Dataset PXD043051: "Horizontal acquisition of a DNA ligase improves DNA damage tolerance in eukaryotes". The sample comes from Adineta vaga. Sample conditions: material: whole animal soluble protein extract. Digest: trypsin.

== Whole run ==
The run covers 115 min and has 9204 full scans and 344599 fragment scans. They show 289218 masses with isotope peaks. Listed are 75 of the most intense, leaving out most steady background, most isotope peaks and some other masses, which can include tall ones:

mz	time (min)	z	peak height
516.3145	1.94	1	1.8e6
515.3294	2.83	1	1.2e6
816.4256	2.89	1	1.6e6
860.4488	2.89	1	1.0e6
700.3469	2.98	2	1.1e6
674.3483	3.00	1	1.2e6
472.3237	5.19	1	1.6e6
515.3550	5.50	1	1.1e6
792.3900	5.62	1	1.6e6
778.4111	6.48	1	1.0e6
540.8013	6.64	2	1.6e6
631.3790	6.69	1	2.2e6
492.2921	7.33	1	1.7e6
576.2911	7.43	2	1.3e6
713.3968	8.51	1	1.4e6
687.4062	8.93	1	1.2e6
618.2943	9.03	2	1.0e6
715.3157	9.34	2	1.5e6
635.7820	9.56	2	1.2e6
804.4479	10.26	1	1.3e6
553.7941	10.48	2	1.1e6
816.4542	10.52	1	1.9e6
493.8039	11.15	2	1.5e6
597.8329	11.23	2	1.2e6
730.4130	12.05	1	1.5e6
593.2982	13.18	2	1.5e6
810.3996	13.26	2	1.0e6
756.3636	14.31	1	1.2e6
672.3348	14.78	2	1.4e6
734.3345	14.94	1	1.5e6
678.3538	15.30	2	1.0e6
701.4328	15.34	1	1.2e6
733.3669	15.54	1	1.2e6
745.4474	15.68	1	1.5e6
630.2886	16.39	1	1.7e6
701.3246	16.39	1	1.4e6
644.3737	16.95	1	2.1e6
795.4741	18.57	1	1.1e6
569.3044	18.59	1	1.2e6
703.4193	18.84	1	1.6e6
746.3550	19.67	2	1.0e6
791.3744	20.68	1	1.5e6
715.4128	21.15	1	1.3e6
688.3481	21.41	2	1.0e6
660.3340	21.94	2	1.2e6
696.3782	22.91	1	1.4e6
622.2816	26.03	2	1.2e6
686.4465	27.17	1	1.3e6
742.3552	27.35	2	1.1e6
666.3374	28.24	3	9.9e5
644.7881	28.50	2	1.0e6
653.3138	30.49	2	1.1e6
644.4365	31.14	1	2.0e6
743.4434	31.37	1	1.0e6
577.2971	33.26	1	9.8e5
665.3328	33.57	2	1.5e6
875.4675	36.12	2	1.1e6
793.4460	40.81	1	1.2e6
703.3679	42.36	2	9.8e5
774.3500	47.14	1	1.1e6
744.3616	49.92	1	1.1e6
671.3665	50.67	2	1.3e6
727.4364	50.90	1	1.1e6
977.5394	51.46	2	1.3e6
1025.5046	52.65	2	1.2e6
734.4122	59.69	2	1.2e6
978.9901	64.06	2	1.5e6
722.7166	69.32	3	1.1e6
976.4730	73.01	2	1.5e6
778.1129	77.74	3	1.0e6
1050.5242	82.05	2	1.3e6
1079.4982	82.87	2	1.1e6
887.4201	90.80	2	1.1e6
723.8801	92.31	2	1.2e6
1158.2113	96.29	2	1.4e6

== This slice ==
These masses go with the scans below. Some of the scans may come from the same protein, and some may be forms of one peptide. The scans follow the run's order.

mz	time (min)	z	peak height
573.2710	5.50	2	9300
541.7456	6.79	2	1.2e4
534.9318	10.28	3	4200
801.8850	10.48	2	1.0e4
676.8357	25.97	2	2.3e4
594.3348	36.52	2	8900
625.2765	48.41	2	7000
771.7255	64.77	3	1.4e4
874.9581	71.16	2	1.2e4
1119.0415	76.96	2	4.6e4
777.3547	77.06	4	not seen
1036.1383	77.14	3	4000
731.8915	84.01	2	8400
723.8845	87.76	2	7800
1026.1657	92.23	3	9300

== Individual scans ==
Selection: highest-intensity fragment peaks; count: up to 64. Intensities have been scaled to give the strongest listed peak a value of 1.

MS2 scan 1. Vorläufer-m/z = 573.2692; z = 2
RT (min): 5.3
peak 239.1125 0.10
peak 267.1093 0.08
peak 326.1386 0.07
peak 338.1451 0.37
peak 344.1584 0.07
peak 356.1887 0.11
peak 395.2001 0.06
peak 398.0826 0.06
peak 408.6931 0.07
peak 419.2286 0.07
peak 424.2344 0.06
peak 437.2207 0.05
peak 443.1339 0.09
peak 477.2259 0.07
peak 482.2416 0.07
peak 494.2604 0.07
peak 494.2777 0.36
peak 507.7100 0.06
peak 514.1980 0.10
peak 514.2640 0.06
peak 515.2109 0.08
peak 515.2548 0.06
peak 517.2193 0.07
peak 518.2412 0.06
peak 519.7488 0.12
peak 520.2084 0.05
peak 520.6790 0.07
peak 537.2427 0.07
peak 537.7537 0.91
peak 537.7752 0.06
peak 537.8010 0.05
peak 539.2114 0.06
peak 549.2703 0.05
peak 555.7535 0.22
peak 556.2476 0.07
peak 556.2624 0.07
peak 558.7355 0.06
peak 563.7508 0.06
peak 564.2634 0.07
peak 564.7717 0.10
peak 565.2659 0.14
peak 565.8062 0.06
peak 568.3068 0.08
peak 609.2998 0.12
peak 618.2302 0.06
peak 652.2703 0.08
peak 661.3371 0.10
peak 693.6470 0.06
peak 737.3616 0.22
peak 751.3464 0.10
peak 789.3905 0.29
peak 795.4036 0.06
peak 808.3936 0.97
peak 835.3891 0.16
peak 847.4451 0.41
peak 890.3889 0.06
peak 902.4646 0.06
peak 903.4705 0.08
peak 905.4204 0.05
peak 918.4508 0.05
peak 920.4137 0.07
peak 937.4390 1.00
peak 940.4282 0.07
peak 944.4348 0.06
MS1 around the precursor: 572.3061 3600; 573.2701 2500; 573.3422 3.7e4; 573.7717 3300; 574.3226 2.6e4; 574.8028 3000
Top hit: AHEAQDVGYR [0.99]
Source protein: Serine/threonine-protein phosphatase (EDS130_LOCUS23675, A0A814U6K9, Adineta ricciae)
Fragment assignments: 395.2001 y3+; 494.2777 y4+; 609.2998 y5+; 737.3616 y6+; 808.3936 y7+; 937.4390 y8+; 537.7537 y9++; 338.1451 b3+; 537.2427 b5+; 652.2703 b6+; 751.3464 b7+; 920.4137 y8-NH3+; 520.2084 b5-NH3+; 564.2634 p-H2O++; 239.1125 HE-CO internal; 267.1093 HE internal

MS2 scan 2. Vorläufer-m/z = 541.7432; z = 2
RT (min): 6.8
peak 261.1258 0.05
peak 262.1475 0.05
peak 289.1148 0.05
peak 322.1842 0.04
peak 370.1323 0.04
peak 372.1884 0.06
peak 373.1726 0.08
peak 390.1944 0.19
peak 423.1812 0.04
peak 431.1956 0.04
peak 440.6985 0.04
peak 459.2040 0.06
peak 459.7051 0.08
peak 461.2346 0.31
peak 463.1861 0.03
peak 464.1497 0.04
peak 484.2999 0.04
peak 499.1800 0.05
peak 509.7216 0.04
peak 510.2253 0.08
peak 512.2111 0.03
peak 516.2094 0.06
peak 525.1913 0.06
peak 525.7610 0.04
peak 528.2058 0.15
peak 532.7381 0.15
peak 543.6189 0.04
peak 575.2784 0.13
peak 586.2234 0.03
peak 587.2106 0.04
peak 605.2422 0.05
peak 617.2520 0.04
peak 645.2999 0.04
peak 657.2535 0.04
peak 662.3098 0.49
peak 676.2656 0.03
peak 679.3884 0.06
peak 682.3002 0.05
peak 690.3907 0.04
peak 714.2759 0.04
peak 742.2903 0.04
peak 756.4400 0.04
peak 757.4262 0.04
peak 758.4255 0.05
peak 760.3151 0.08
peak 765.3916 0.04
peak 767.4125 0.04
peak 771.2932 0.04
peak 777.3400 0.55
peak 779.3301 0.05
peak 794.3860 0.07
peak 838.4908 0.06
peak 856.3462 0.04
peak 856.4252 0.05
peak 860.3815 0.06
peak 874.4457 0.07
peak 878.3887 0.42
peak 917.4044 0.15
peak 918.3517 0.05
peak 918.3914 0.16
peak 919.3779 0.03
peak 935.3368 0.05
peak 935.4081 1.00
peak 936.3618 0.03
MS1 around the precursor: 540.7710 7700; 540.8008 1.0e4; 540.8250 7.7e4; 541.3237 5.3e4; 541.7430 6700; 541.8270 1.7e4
Top hit: FGTDSNAQDK [0.99]
Source protein: SH3 domain-containing protein (EDS130_LOCUS10076, A0A813ZZH5, Adineta ricciae)
Fragment assignments: 390.1944 y3+; 461.2346 y4+; 575.2784 y5+; 662.3098 y6+; 777.3400 y7+; 878.3887 y8+; 935.4081 y9+; 936.3618 b9+; 372.1884 y3-H2O+; 373.1726 y3-NH3+; 760.3151 y7-NH3+; 860.3815 y8-H2O+; 917.4044 y9-H2O+; 918.3914 y9-NH3+; 459.2040 y9-H2O++; 676.2656 b7-NH3+; 918.3517 b9-H2O+; 532.7381 p-H2O++

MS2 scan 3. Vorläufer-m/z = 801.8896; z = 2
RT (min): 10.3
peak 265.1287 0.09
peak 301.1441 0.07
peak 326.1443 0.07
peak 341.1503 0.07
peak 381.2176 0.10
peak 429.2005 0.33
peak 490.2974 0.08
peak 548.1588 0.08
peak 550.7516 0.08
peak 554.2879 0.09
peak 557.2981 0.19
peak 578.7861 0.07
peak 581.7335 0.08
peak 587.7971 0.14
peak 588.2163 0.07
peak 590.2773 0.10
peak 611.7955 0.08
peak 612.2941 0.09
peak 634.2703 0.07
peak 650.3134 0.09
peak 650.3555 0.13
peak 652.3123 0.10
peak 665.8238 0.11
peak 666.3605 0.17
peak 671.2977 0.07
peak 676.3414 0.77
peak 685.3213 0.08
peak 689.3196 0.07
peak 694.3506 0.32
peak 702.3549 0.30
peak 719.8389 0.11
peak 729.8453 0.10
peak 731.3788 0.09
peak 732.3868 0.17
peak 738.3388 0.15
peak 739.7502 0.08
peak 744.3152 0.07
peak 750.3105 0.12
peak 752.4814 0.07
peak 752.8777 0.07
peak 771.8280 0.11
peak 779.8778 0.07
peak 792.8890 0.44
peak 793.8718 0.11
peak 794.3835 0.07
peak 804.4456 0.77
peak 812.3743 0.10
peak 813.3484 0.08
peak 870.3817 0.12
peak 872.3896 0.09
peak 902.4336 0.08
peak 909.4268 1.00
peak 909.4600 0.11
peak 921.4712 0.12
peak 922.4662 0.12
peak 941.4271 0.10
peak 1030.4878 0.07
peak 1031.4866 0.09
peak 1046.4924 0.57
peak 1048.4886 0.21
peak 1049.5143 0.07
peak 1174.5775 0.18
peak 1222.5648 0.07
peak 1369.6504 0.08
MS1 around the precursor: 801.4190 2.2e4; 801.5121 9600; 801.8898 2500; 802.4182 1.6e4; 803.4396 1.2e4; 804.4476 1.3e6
Top hit: AEVEKHPSQTDFSK [0.99]
Source protein: SH3 domain-containing protein (EDS130_LOCUS10076, A0A813ZZH5, Adineta ricciae)
Fragment assignments: 381.2176 y3+; 812.3743 y7+; 909.4268 y8+; 1046.4924 y9+; 1174.5775 y10+; 587.7971 y10++; 652.3123 y11++; 429.2005 b4+; 557.2981 b5+; 694.3506 b6+; 1222.5648 b11+; 611.7955 b11++; 1369.6504 b12+; 685.3213 b12++; 794.3835 y7-H2O+; 578.7861 y10-H2O++; 676.3414 b6-H2O+; 719.8389 b13-H2O++; 666.3605 a6+; 792.8890 p-H2O++; 612.2941 b11++ M+1

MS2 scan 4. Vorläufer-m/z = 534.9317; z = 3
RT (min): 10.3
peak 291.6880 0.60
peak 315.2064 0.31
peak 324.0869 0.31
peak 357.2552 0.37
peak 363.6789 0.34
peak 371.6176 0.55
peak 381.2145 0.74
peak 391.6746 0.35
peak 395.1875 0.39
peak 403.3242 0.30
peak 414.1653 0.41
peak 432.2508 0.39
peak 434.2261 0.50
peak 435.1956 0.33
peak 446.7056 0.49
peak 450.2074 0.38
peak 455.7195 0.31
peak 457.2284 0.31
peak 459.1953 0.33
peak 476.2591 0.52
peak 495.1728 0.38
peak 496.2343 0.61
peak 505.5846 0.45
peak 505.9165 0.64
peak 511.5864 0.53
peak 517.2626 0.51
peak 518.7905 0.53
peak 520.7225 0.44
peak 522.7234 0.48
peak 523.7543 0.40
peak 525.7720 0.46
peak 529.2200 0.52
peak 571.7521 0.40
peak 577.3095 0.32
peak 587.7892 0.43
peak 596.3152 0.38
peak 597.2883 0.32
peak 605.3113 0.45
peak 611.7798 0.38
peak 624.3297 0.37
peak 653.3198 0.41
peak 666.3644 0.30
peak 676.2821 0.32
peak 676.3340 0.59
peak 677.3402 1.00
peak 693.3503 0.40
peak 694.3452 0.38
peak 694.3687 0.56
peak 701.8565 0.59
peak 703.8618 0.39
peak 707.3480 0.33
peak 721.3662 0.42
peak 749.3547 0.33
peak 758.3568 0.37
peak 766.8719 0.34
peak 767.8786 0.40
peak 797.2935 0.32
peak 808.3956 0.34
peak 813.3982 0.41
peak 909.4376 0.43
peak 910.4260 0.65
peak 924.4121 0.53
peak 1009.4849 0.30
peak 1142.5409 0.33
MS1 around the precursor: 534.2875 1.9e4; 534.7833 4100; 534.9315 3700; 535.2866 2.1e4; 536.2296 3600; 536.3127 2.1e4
Same neutral mass as scan 3, at another charge and at about the same time. The peaks in common include scan 3's b6+, y3+, y8+ and y10++.
Top hit: AEVEKHPSQTDFSK [0.99]
Source protein: SH3 domain-containing protein (EDS130_LOCUS10076, A0A813ZZH5, Adineta ricciae)
Fragment assignments: 381.2145 y3+; 496.2343 y4+; 597.2883 y5+; 909.4376 y8+; 523.7543 y9++; 587.7892 y10++; 701.8565 y12++; 694.3452 b6+; 611.7798 b11++; 707.3480 y6-H2O+; 446.7056 y8-NH3++; 693.3503 y12-NH3++; 676.3340 b6-H2O+; 450.2074 HPSQ internal

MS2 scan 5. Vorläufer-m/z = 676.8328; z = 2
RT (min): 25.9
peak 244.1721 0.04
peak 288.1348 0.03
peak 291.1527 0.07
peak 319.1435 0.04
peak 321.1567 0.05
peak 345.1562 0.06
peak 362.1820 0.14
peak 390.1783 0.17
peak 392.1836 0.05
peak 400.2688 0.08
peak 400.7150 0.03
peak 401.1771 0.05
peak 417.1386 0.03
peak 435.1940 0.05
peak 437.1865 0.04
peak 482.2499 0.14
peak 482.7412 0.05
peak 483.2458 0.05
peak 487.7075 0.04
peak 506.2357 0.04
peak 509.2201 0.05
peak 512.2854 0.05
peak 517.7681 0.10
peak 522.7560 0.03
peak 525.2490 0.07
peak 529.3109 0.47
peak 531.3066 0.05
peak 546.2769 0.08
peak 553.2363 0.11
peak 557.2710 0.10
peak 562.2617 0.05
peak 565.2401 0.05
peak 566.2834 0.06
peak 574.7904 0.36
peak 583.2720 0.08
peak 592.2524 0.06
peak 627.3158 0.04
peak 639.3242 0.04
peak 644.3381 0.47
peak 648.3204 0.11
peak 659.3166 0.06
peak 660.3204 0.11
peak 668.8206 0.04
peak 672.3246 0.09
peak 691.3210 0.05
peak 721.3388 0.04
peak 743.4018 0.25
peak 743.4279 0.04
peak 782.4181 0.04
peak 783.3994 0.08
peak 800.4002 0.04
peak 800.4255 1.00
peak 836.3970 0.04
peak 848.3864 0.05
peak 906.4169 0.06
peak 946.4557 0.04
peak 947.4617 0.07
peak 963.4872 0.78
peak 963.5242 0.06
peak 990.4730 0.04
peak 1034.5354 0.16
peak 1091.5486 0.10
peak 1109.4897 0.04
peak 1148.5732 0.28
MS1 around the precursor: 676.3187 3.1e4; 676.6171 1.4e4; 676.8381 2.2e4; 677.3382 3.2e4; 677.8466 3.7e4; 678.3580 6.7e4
Top hit: GFGGAYGVDERPK [0.99]
Source protein: a variant or close relative of SH3 domain-containing protein (EDS130_LOCUS10076, A0A813ZZH5, Adineta ricciae)
Fragment assignments: 400.2688 y3+; 529.3109 y4+; 644.3381 y5+; 743.4018 y6+; 800.4255 y7+; 400.7150 y7++; 963.4872 y8+; 482.2499 y8++; 1034.5354 y9+; 517.7681 y9++; 1091.5486 y10+; 546.2769 y10++; 1148.5732 y11+; 574.7904 y11++; 648.3204 y12++; 319.1435 b4+; 390.1783 b5+; 553.2363 b6+; 1109.4897 b11+; 512.2854 y4-NH3+; 627.3158 y5-NH3+; 782.4181 y7-H2O+; 783.3994 y7-NH3+; 946.4557 y8-NH3+; 566.2834 y11-NH3++; 639.3242 y12-H2O++; 592.2524 b7-H2O+; 691.3210 b8-H2O+; 362.1820 a5+; 525.2490 a6+; 401.1771 DER internal

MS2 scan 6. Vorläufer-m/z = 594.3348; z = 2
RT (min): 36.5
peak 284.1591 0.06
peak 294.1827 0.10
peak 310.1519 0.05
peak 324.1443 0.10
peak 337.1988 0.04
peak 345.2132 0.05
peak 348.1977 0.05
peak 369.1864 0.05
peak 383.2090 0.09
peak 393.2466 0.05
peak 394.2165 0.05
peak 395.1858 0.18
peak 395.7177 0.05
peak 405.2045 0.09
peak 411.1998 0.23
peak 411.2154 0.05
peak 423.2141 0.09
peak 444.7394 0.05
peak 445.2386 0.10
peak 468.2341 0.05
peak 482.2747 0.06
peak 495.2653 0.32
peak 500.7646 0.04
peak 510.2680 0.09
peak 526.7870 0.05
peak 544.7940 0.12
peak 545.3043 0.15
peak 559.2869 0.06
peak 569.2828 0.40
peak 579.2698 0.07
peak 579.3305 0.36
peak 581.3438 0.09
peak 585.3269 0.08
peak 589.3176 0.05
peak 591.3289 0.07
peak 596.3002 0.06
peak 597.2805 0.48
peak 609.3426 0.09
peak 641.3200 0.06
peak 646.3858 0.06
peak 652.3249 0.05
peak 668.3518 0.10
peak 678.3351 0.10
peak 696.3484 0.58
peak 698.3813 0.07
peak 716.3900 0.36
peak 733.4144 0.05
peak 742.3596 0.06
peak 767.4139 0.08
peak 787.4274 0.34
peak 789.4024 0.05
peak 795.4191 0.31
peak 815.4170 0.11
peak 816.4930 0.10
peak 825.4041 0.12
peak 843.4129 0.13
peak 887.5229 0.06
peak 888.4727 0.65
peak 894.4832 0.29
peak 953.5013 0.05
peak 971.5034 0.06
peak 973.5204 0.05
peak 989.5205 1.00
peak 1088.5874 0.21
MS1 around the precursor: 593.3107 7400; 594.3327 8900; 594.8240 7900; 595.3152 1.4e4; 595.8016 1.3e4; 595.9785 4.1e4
Top hit: unidentified

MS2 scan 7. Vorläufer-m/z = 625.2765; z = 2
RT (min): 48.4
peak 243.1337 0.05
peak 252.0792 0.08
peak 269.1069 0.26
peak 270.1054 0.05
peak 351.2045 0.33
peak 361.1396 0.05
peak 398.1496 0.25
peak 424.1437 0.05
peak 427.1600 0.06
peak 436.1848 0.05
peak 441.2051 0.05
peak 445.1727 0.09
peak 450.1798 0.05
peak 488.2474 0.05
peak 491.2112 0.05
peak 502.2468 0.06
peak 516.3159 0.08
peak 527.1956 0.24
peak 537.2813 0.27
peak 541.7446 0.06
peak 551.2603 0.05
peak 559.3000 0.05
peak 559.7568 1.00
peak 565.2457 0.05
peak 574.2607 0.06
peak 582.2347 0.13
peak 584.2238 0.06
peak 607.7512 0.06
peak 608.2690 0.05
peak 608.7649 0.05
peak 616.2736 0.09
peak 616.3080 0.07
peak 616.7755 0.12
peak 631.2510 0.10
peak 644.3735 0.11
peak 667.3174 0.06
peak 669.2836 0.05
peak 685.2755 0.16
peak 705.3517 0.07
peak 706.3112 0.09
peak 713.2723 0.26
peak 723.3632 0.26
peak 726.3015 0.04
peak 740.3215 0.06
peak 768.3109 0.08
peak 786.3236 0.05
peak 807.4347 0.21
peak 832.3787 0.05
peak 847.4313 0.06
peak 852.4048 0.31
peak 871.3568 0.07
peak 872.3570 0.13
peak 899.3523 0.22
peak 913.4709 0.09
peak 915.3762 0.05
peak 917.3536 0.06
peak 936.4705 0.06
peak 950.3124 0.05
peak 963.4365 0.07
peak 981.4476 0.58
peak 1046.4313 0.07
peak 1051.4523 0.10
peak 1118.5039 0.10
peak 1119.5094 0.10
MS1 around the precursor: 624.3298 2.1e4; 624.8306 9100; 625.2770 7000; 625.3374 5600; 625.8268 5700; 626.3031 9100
Top hit: MHEEWWFGK [0.99]
Source protein: SH3 domain-containing protein (EDS130_LOCUS10076, A0A813ZZH5, Adineta ricciae)
Fragment assignments: 351.2045 y3+; 537.2813 y4+; 723.3632 y5+; 852.4048 y6+; 981.4476 y7+; 1118.5039 y8+; 559.7568 y8++; 269.1069 b2+; 398.1496 b3+; 527.1956 b4+; 713.2723 b5+; 899.3523 b6+; 450.1798 b6++; 963.4365 y7-H2O+; 685.2755 a5+; 871.3568 a6+; 616.2736 p-H2O++; 427.1600 EEW-H2O internal; 445.1727 EEW internal; 582.2347 HEEW internal; 631.2510 EEWW internal; 616.7755 p-H2O++ M+1; 1119.5094 y8+ M+1

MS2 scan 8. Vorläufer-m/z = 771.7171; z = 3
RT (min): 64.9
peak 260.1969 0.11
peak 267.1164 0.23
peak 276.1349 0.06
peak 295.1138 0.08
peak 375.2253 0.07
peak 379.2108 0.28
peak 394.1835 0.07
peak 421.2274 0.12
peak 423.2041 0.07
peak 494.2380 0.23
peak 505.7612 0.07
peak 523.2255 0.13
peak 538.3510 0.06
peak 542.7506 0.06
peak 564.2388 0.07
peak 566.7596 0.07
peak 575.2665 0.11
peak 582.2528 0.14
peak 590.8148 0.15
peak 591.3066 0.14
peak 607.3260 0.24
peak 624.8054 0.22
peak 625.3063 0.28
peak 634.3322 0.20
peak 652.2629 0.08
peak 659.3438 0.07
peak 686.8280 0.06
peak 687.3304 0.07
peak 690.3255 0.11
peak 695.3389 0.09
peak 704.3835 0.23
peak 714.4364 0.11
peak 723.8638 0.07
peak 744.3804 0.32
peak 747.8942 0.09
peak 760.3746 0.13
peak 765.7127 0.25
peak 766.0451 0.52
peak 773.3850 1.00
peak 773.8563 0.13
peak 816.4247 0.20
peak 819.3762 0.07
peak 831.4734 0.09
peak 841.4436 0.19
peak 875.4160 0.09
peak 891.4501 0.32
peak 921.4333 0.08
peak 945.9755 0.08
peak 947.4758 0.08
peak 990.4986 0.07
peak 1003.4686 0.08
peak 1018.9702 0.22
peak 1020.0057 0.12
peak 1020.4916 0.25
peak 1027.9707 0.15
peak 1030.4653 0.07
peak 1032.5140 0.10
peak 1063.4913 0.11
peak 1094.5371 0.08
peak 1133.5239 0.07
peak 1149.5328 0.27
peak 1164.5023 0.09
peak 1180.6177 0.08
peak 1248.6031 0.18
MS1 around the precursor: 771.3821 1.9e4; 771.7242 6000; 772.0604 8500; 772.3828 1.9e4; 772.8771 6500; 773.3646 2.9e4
Top hit: QFFC(+57.02)VHGGLSPEIHTLDDIK [0.99]
Source protein: Serine/threonine-protein phosphatase (EDS130_LOCUS23675, A0A814U6K9, Adineta ricciae)
Fragment assignments: 260.1969 y2+; 375.2253 y3+; 704.3835 y6+; 841.4436 y7+; 421.2274 y7++; 1180.6177 y10+; 590.8148 y10++; 634.3322 y11++; 747.8942 y14++; 816.4247 y15++; 945.9755 y17++; 276.1349 b2+; 423.2041 b3+; 1133.5239 b10+; 1018.9702 b18-NH3++; 765.7127 p-H2O+++; 766.0451 p-NH3+++

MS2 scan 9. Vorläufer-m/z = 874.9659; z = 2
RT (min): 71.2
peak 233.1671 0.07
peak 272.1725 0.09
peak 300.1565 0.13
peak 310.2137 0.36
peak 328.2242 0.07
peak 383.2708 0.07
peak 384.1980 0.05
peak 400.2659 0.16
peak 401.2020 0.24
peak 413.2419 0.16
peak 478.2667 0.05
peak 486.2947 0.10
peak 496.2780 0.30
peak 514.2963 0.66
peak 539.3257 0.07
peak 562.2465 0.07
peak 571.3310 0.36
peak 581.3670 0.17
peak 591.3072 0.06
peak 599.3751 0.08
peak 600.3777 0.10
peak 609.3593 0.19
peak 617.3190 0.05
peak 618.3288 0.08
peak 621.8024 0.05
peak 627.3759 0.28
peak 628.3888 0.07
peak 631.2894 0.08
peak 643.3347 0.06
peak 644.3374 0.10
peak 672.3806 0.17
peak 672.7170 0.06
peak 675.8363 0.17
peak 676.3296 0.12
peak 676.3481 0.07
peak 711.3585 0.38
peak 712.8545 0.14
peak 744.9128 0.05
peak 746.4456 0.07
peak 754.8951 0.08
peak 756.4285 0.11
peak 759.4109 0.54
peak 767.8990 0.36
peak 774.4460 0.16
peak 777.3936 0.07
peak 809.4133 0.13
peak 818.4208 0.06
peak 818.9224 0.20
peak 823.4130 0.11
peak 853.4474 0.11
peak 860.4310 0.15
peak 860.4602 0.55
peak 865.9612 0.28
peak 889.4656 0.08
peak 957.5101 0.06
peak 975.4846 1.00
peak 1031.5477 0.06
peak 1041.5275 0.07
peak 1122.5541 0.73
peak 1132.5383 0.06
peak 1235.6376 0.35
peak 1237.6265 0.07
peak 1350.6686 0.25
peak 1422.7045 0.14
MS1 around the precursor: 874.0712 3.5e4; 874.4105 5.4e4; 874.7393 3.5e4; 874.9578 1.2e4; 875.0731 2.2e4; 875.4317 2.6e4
Top hit: LTIADLFDTSTGGGKPR [0.99]
Source protein: a variant or close relative of Serine/threonine-protein phosphatase (EDS130_LOCUS23675, A0A814U6K9, Adineta ricciae)
Fragment assignments: 272.1725 y2+; 400.2659 y3+; 571.3310 y6+; 672.3806 y7+; 759.4109 y8+; 860.4602 y9+; 975.4846 y10+; 1122.5541 y11+; 618.3288 y12++; 1350.6686 y13+; 675.8363 y13++; 711.3585 y14++; 767.8990 y15++; 818.4208 y16++; 328.2242 b3+; 514.2963 b5+; 627.3759 b6+; 774.4460 b7+; 889.4656 b8+; 1235.6376 b12+; 809.4133 y16-H2O++; 310.2137 b3-H2O+; 496.2780 b5-H2O+; 609.3593 b6-H2O+; 756.4285 b7-H2O+; 486.2947 a5+; 599.3751 a6+; 746.4456 a7+; 865.9612 p-H2O++; 300.1565 IAD internal; 401.2020 TIAD internal; 413.2419 IADL internal

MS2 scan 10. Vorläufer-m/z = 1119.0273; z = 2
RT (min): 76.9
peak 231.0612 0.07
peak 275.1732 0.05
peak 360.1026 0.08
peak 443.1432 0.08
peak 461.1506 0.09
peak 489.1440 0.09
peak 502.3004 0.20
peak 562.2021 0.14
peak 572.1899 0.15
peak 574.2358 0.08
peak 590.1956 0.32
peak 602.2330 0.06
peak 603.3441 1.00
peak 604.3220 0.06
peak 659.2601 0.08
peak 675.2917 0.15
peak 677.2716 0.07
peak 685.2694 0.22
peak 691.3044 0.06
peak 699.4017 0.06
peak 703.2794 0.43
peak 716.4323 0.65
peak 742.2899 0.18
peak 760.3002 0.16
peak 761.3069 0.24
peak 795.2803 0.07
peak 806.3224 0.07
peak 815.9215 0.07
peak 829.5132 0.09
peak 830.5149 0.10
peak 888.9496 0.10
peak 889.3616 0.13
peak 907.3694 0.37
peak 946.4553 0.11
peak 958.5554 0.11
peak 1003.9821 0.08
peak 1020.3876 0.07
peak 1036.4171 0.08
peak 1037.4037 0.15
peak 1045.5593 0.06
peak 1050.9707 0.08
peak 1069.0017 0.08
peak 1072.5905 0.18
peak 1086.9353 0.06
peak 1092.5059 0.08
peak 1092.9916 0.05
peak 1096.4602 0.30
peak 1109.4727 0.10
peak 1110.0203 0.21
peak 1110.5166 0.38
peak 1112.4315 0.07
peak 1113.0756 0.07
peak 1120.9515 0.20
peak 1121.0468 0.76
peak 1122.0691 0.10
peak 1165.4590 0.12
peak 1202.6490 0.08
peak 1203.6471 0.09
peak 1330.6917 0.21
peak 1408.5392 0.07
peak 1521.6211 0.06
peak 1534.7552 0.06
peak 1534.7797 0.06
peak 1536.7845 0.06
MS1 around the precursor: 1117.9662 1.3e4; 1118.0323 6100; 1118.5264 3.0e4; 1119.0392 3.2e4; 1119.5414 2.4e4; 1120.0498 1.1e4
Top hit: no confident match

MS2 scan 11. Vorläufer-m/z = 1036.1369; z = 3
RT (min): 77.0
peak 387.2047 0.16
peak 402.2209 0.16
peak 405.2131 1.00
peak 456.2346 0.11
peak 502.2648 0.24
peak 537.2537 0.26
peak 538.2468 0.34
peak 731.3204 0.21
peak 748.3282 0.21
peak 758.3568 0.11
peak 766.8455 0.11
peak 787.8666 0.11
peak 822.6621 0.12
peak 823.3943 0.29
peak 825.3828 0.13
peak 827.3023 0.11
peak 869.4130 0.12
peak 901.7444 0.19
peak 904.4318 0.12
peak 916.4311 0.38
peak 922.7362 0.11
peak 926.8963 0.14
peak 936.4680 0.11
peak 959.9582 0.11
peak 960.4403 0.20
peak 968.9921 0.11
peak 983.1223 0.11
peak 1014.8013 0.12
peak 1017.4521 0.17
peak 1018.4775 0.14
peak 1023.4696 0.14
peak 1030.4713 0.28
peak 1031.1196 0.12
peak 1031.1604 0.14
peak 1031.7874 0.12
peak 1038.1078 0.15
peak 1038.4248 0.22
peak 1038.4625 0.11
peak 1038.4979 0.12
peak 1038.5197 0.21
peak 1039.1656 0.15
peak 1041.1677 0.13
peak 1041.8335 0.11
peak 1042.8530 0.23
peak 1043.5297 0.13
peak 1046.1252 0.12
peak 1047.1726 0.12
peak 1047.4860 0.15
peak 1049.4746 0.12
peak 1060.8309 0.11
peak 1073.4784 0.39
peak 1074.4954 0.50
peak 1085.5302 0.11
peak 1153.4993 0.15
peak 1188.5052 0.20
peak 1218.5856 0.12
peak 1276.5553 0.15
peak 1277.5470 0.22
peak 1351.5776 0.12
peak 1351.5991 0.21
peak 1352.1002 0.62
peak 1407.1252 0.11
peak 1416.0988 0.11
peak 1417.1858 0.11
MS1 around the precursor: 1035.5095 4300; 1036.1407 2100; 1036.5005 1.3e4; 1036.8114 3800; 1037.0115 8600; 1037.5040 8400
Top hit: FKEPPPYGPMC(+57.02)DLLWSDPVEDYGHEK [0.90]
Source protein: Serine/threonine-protein phosphatase (EDS130_LOCUS23675, A0A814U6K9, Adineta ricciae)
Fragment assignments: 748.3282 y6+; 1073.4784 y9+; 537.2537 y9++; 1188.5052 y10+; 731.3204 y12++; 787.8666 y13++; 1351.5991 y23++; 1416.0988 y24++; 405.2131 b3+; 502.2648 b4+; 766.8455 b13++; 823.3943 b14++; 916.4311 b15++; 959.9582 b16++; 1017.4521 b17++; 1038.4625 y17-H2O++; 387.2047 b3-H2O+; 1407.1252 b24-H2O++; 1030.4713 p-NH3+++; 1352.1002 y23++ M+1

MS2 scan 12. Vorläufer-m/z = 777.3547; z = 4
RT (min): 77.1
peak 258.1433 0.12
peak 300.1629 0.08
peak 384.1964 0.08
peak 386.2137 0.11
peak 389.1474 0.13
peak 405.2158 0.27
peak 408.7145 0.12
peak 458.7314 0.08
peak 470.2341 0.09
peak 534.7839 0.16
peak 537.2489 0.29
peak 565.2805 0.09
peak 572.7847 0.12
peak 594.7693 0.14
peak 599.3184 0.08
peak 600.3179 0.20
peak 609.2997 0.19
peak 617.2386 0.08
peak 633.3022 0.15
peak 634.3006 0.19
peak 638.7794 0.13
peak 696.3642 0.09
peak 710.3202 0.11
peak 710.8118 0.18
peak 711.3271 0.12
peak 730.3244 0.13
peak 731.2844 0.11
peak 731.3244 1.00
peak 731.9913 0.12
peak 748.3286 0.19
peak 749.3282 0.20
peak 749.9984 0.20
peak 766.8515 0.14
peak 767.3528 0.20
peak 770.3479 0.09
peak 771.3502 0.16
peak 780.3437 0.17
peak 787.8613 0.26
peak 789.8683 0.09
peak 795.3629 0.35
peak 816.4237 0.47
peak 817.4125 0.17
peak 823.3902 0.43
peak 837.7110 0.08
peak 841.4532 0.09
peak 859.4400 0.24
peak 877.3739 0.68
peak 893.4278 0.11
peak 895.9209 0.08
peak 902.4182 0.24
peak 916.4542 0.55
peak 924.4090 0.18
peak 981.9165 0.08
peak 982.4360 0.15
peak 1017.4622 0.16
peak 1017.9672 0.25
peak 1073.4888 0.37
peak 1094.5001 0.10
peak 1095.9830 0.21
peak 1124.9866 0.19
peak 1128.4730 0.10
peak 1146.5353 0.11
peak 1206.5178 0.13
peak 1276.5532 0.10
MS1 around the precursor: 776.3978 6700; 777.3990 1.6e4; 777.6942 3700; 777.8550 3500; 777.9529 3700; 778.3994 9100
The same neutral mass as scan 11, in a different charge state and at about the same time. Shared peaks include that scan's b13++, b14++, b17++, y6+, y9+, y9++, y12++ and y13++.
Top hit: FKEPPPYGPMC(+57.02)DLLWSDPVEDYGHEK [0.99]
Source protein: Serine/threonine-protein phosphatase (EDS130_LOCUS23675, A0A814U6K9, Adineta ricciae)
Fragment assignments: 470.2341 y4+; 633.3022 y5+; 748.3286 y6+; 877.3739 y7+; 1073.4888 y9+; 537.2489 y9++; 594.7693 y10++; 731.3244 y12++; 787.8613 y13++; 981.9165 y16++; 1095.9830 y18++; 749.9984 y19+++; 405.2158 b3+; 599.3184 b5+; 300.1629 b5++; 696.3642 b6+; 859.4400 b7+; 916.4542 b8+; 458.7314 b8++; 572.7847 b10++; 710.3202 b12++; 766.8515 b13++; 823.3902 b14++; 1017.4622 b17++; 258.1433 y2-H2O+; 730.3244 y6-H2O+; 389.1474 C(+57.02)DL internal; 767.3528 b13++ M+1; 1017.9672 b17++ M+1

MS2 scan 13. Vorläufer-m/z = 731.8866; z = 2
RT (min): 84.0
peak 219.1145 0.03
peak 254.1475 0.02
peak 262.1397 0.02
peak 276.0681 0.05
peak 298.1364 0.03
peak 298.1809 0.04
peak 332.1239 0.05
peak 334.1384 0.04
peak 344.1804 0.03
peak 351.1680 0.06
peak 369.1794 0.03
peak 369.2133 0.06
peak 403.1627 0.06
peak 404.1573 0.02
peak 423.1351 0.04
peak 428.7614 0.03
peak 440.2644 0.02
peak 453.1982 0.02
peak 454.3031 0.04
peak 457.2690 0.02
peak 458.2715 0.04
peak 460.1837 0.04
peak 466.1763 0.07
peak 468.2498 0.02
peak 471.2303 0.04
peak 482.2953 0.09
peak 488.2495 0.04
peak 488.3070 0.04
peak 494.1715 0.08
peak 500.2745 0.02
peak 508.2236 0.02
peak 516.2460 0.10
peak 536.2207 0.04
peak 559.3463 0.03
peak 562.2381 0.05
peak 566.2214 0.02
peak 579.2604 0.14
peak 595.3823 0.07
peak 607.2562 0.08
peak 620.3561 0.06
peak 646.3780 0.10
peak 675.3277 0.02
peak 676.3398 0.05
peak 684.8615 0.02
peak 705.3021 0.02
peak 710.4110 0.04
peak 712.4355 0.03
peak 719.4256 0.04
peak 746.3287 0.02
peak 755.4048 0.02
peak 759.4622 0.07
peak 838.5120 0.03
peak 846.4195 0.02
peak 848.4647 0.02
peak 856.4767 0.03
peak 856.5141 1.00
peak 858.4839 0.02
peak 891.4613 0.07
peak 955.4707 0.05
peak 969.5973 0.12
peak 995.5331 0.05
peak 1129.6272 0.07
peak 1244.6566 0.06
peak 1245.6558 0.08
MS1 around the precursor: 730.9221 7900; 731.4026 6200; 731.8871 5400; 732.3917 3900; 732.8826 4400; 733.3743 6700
Top hit: AFDC(+57.02)LPLSALIDK [0.99]
Source protein: Serine/threonine-protein phosphatase (EDS130_LOCUS23675, A0A814U6K9, Adineta ricciae)
Fragment assignments: 262.1397 y2+; 488.3070 y4+; 559.3463 y5+; 646.3780 y6+; 759.4622 y7+; 856.5141 y8+; 428.7614 y8++; 969.5973 y9+; 1129.6272 y10+; 1244.6566 y11+; 219.1145 b2+; 334.1384 b3+; 494.1715 b4+; 607.2562 b5+; 838.5120 y8-H2O+; 466.1763 a4+; 579.2604 a5+; 369.2133 PLSA internal; 423.1351 FDC(+57.02) internal; 482.2953 PLSAL internal; 536.2207 FDC(+57.02)L internal; 595.3823 PLSALI internal; 1245.6558 y11+ M+1

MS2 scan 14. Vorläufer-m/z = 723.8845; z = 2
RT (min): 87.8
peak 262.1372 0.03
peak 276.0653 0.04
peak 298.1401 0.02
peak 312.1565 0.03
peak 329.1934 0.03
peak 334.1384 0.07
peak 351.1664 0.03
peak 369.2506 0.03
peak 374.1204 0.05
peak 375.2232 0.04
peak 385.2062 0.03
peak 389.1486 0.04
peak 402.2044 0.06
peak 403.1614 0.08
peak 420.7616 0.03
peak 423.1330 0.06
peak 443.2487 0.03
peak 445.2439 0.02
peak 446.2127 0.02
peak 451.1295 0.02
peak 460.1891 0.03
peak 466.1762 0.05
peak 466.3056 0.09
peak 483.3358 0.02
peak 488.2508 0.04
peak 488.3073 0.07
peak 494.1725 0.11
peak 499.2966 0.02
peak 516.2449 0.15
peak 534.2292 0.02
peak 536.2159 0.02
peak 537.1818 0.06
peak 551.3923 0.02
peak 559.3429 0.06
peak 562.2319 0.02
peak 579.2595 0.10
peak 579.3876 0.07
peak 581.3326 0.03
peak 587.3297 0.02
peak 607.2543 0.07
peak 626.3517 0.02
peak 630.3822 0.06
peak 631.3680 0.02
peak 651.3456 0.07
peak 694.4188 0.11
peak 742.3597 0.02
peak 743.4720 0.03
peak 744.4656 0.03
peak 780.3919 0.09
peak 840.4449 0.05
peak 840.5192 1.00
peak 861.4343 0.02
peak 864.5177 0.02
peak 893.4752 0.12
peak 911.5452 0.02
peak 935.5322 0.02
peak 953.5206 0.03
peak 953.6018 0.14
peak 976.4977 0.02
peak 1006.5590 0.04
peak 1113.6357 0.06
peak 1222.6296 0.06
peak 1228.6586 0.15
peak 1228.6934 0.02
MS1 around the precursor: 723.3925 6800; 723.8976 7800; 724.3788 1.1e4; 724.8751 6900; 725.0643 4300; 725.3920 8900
Top hit: AFDC(+57.02)LPLAALIDK [0.99]
Source protein: a variant or close relative of Serine/threonine-protein phosphatase (EDS130_LOCUS23675, A0A814U6K9, Adineta ricciae)
Fragment assignments: 262.1372 y2+; 375.2232 y3+; 488.3073 y4+; 559.3429 y5+; 630.3822 y6+; 743.4720 y7+; 840.5192 y8+; 420.7616 y8++; 953.6018 y9+; 1113.6357 y10+; 1228.6586 y11+; 334.1384 b3+; 494.1725 b4+; 607.2543 b5+; 466.1762 a4+; 579.2595 a5+; 276.0653 DC(+57.02) internal; 369.2506 LAAL internal; 389.1486 DC(+57.02)L internal; 423.1330 FDC(+57.02) internal; 466.3056 PLAAL internal; 536.2159 FDC(+57.02)L internal; 579.3876 PLAALI internal

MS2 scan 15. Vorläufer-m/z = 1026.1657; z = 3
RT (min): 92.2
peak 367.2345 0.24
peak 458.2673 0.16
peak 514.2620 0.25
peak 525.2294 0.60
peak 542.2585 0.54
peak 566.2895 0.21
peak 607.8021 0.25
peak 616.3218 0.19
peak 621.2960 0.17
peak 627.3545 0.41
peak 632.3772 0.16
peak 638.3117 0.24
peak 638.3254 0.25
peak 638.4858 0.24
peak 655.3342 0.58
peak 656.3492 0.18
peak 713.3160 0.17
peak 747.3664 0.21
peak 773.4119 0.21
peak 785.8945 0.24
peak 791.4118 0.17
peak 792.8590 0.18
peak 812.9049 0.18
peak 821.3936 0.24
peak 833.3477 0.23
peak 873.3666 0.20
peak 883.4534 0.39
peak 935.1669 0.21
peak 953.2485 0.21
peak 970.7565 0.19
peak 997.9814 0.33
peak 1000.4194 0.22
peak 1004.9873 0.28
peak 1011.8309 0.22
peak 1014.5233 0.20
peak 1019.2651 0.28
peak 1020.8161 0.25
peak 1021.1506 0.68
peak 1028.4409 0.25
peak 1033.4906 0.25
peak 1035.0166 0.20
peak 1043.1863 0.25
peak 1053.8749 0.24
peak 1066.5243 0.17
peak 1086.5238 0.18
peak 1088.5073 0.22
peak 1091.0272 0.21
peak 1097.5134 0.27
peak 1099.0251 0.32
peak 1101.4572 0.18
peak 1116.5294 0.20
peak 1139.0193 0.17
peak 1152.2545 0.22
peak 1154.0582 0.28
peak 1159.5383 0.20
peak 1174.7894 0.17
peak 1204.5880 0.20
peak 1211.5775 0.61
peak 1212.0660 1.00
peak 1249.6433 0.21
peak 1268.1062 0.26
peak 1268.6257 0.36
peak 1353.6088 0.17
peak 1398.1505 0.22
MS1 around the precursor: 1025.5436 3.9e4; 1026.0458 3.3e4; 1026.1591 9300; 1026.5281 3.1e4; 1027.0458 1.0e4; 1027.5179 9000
Top hit: AENNLIDLEAPITVC(+57.02)GDIHGQFYDLMK [0.60]
Source protein: Serine/threonine-protein phosphatase (EDS130_LOCUS23675, A0A814U6K9, Adineta ricciae), if the peptide is right
Fragment assignments: 1097.5134 y19++; 1154.0582 y20++; 1211.5775 y21++; 1268.1062 y22++; 542.2585 b5+; 655.3342 b6+; 883.4534 b8+; 1204.5880 b22++; 1088.5073 y19-H2O++; 525.2294 b5-NH3+; 638.3117 b6-NH3+; 1066.5243 b10-NH3+; 514.2620 a5+

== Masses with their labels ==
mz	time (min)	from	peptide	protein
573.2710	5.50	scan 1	AHEAQDVGYR	Serine/threonine-protein phosphatase (A0A814U6K9)
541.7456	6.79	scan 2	FGTDSNAQDK	SH3 domain-containing protein (A0A813ZZH5)
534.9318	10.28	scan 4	AEVEKHPSQTDFSK	SH3 domain-containing protein (A0A813ZZH5)
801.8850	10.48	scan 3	AEVEKHPSQTDFSK	SH3 domain-containing protein (A0A813ZZH5)
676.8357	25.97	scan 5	GFGGAYGVDERPK	a variant or close relative of SH3 domain-containing protein (A0A813ZZH5)
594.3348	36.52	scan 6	not assigned	-
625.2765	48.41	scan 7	MHEEWWFGK	SH3 domain-containing protein (A0A813ZZH5)
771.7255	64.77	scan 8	QFFC(+57.02)VHGGLSPEIHTLDDIK	Serine/threonine-protein phosphatase (A0A814U6K9)
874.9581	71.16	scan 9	LTIADLFDTSTGGGKPR	a variant or close relative of Serine/threonine-protein phosphatase (A0A814U6K9)
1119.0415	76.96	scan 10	not assigned	-
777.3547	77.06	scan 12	FKEPPPYGPMC(+57.02)DLLWSDPVEDYGHEK	Serine/threonine-protein phosphatase (A0A814U6K9)
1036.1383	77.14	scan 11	FKEPPPYGPMC(+57.02)DLLWSDPVEDYGHEK	Serine/threonine-protein phosphatase (A0A814U6K9)
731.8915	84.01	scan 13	AFDC(+57.02)LPLSALIDK	Serine/threonine-protein phosphatase (A0A814U6K9)
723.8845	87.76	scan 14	AFDC(+57.02)LPLAALIDK	a variant or close relative of Serine/threonine-protein phosphatase (A0A814U6K9)
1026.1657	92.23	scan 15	AENNLIDLEAPITVC(+57.02)GDIHGQFYDLMK (uncertain)	Serine/threonine-protein phosphatase (A0A814U6K9), if the peptide is right

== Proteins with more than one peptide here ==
- Scans 1, 8, 9, 11, 12, 13 and 14: 6 peptides of Serine/threonine-protein phosphatase (EDS130_LOCUS23675, A0A814U6K9, Adineta ricciae) or of its close relatives. Scan 15 may belong here too.
- Scans 2, 3, 4, 5 and 7: 4 peptides of SH3 domain-containing protein (EDS130_LOCUS10076, A0A813ZZH5, Adineta ricciae) or of its close relatives.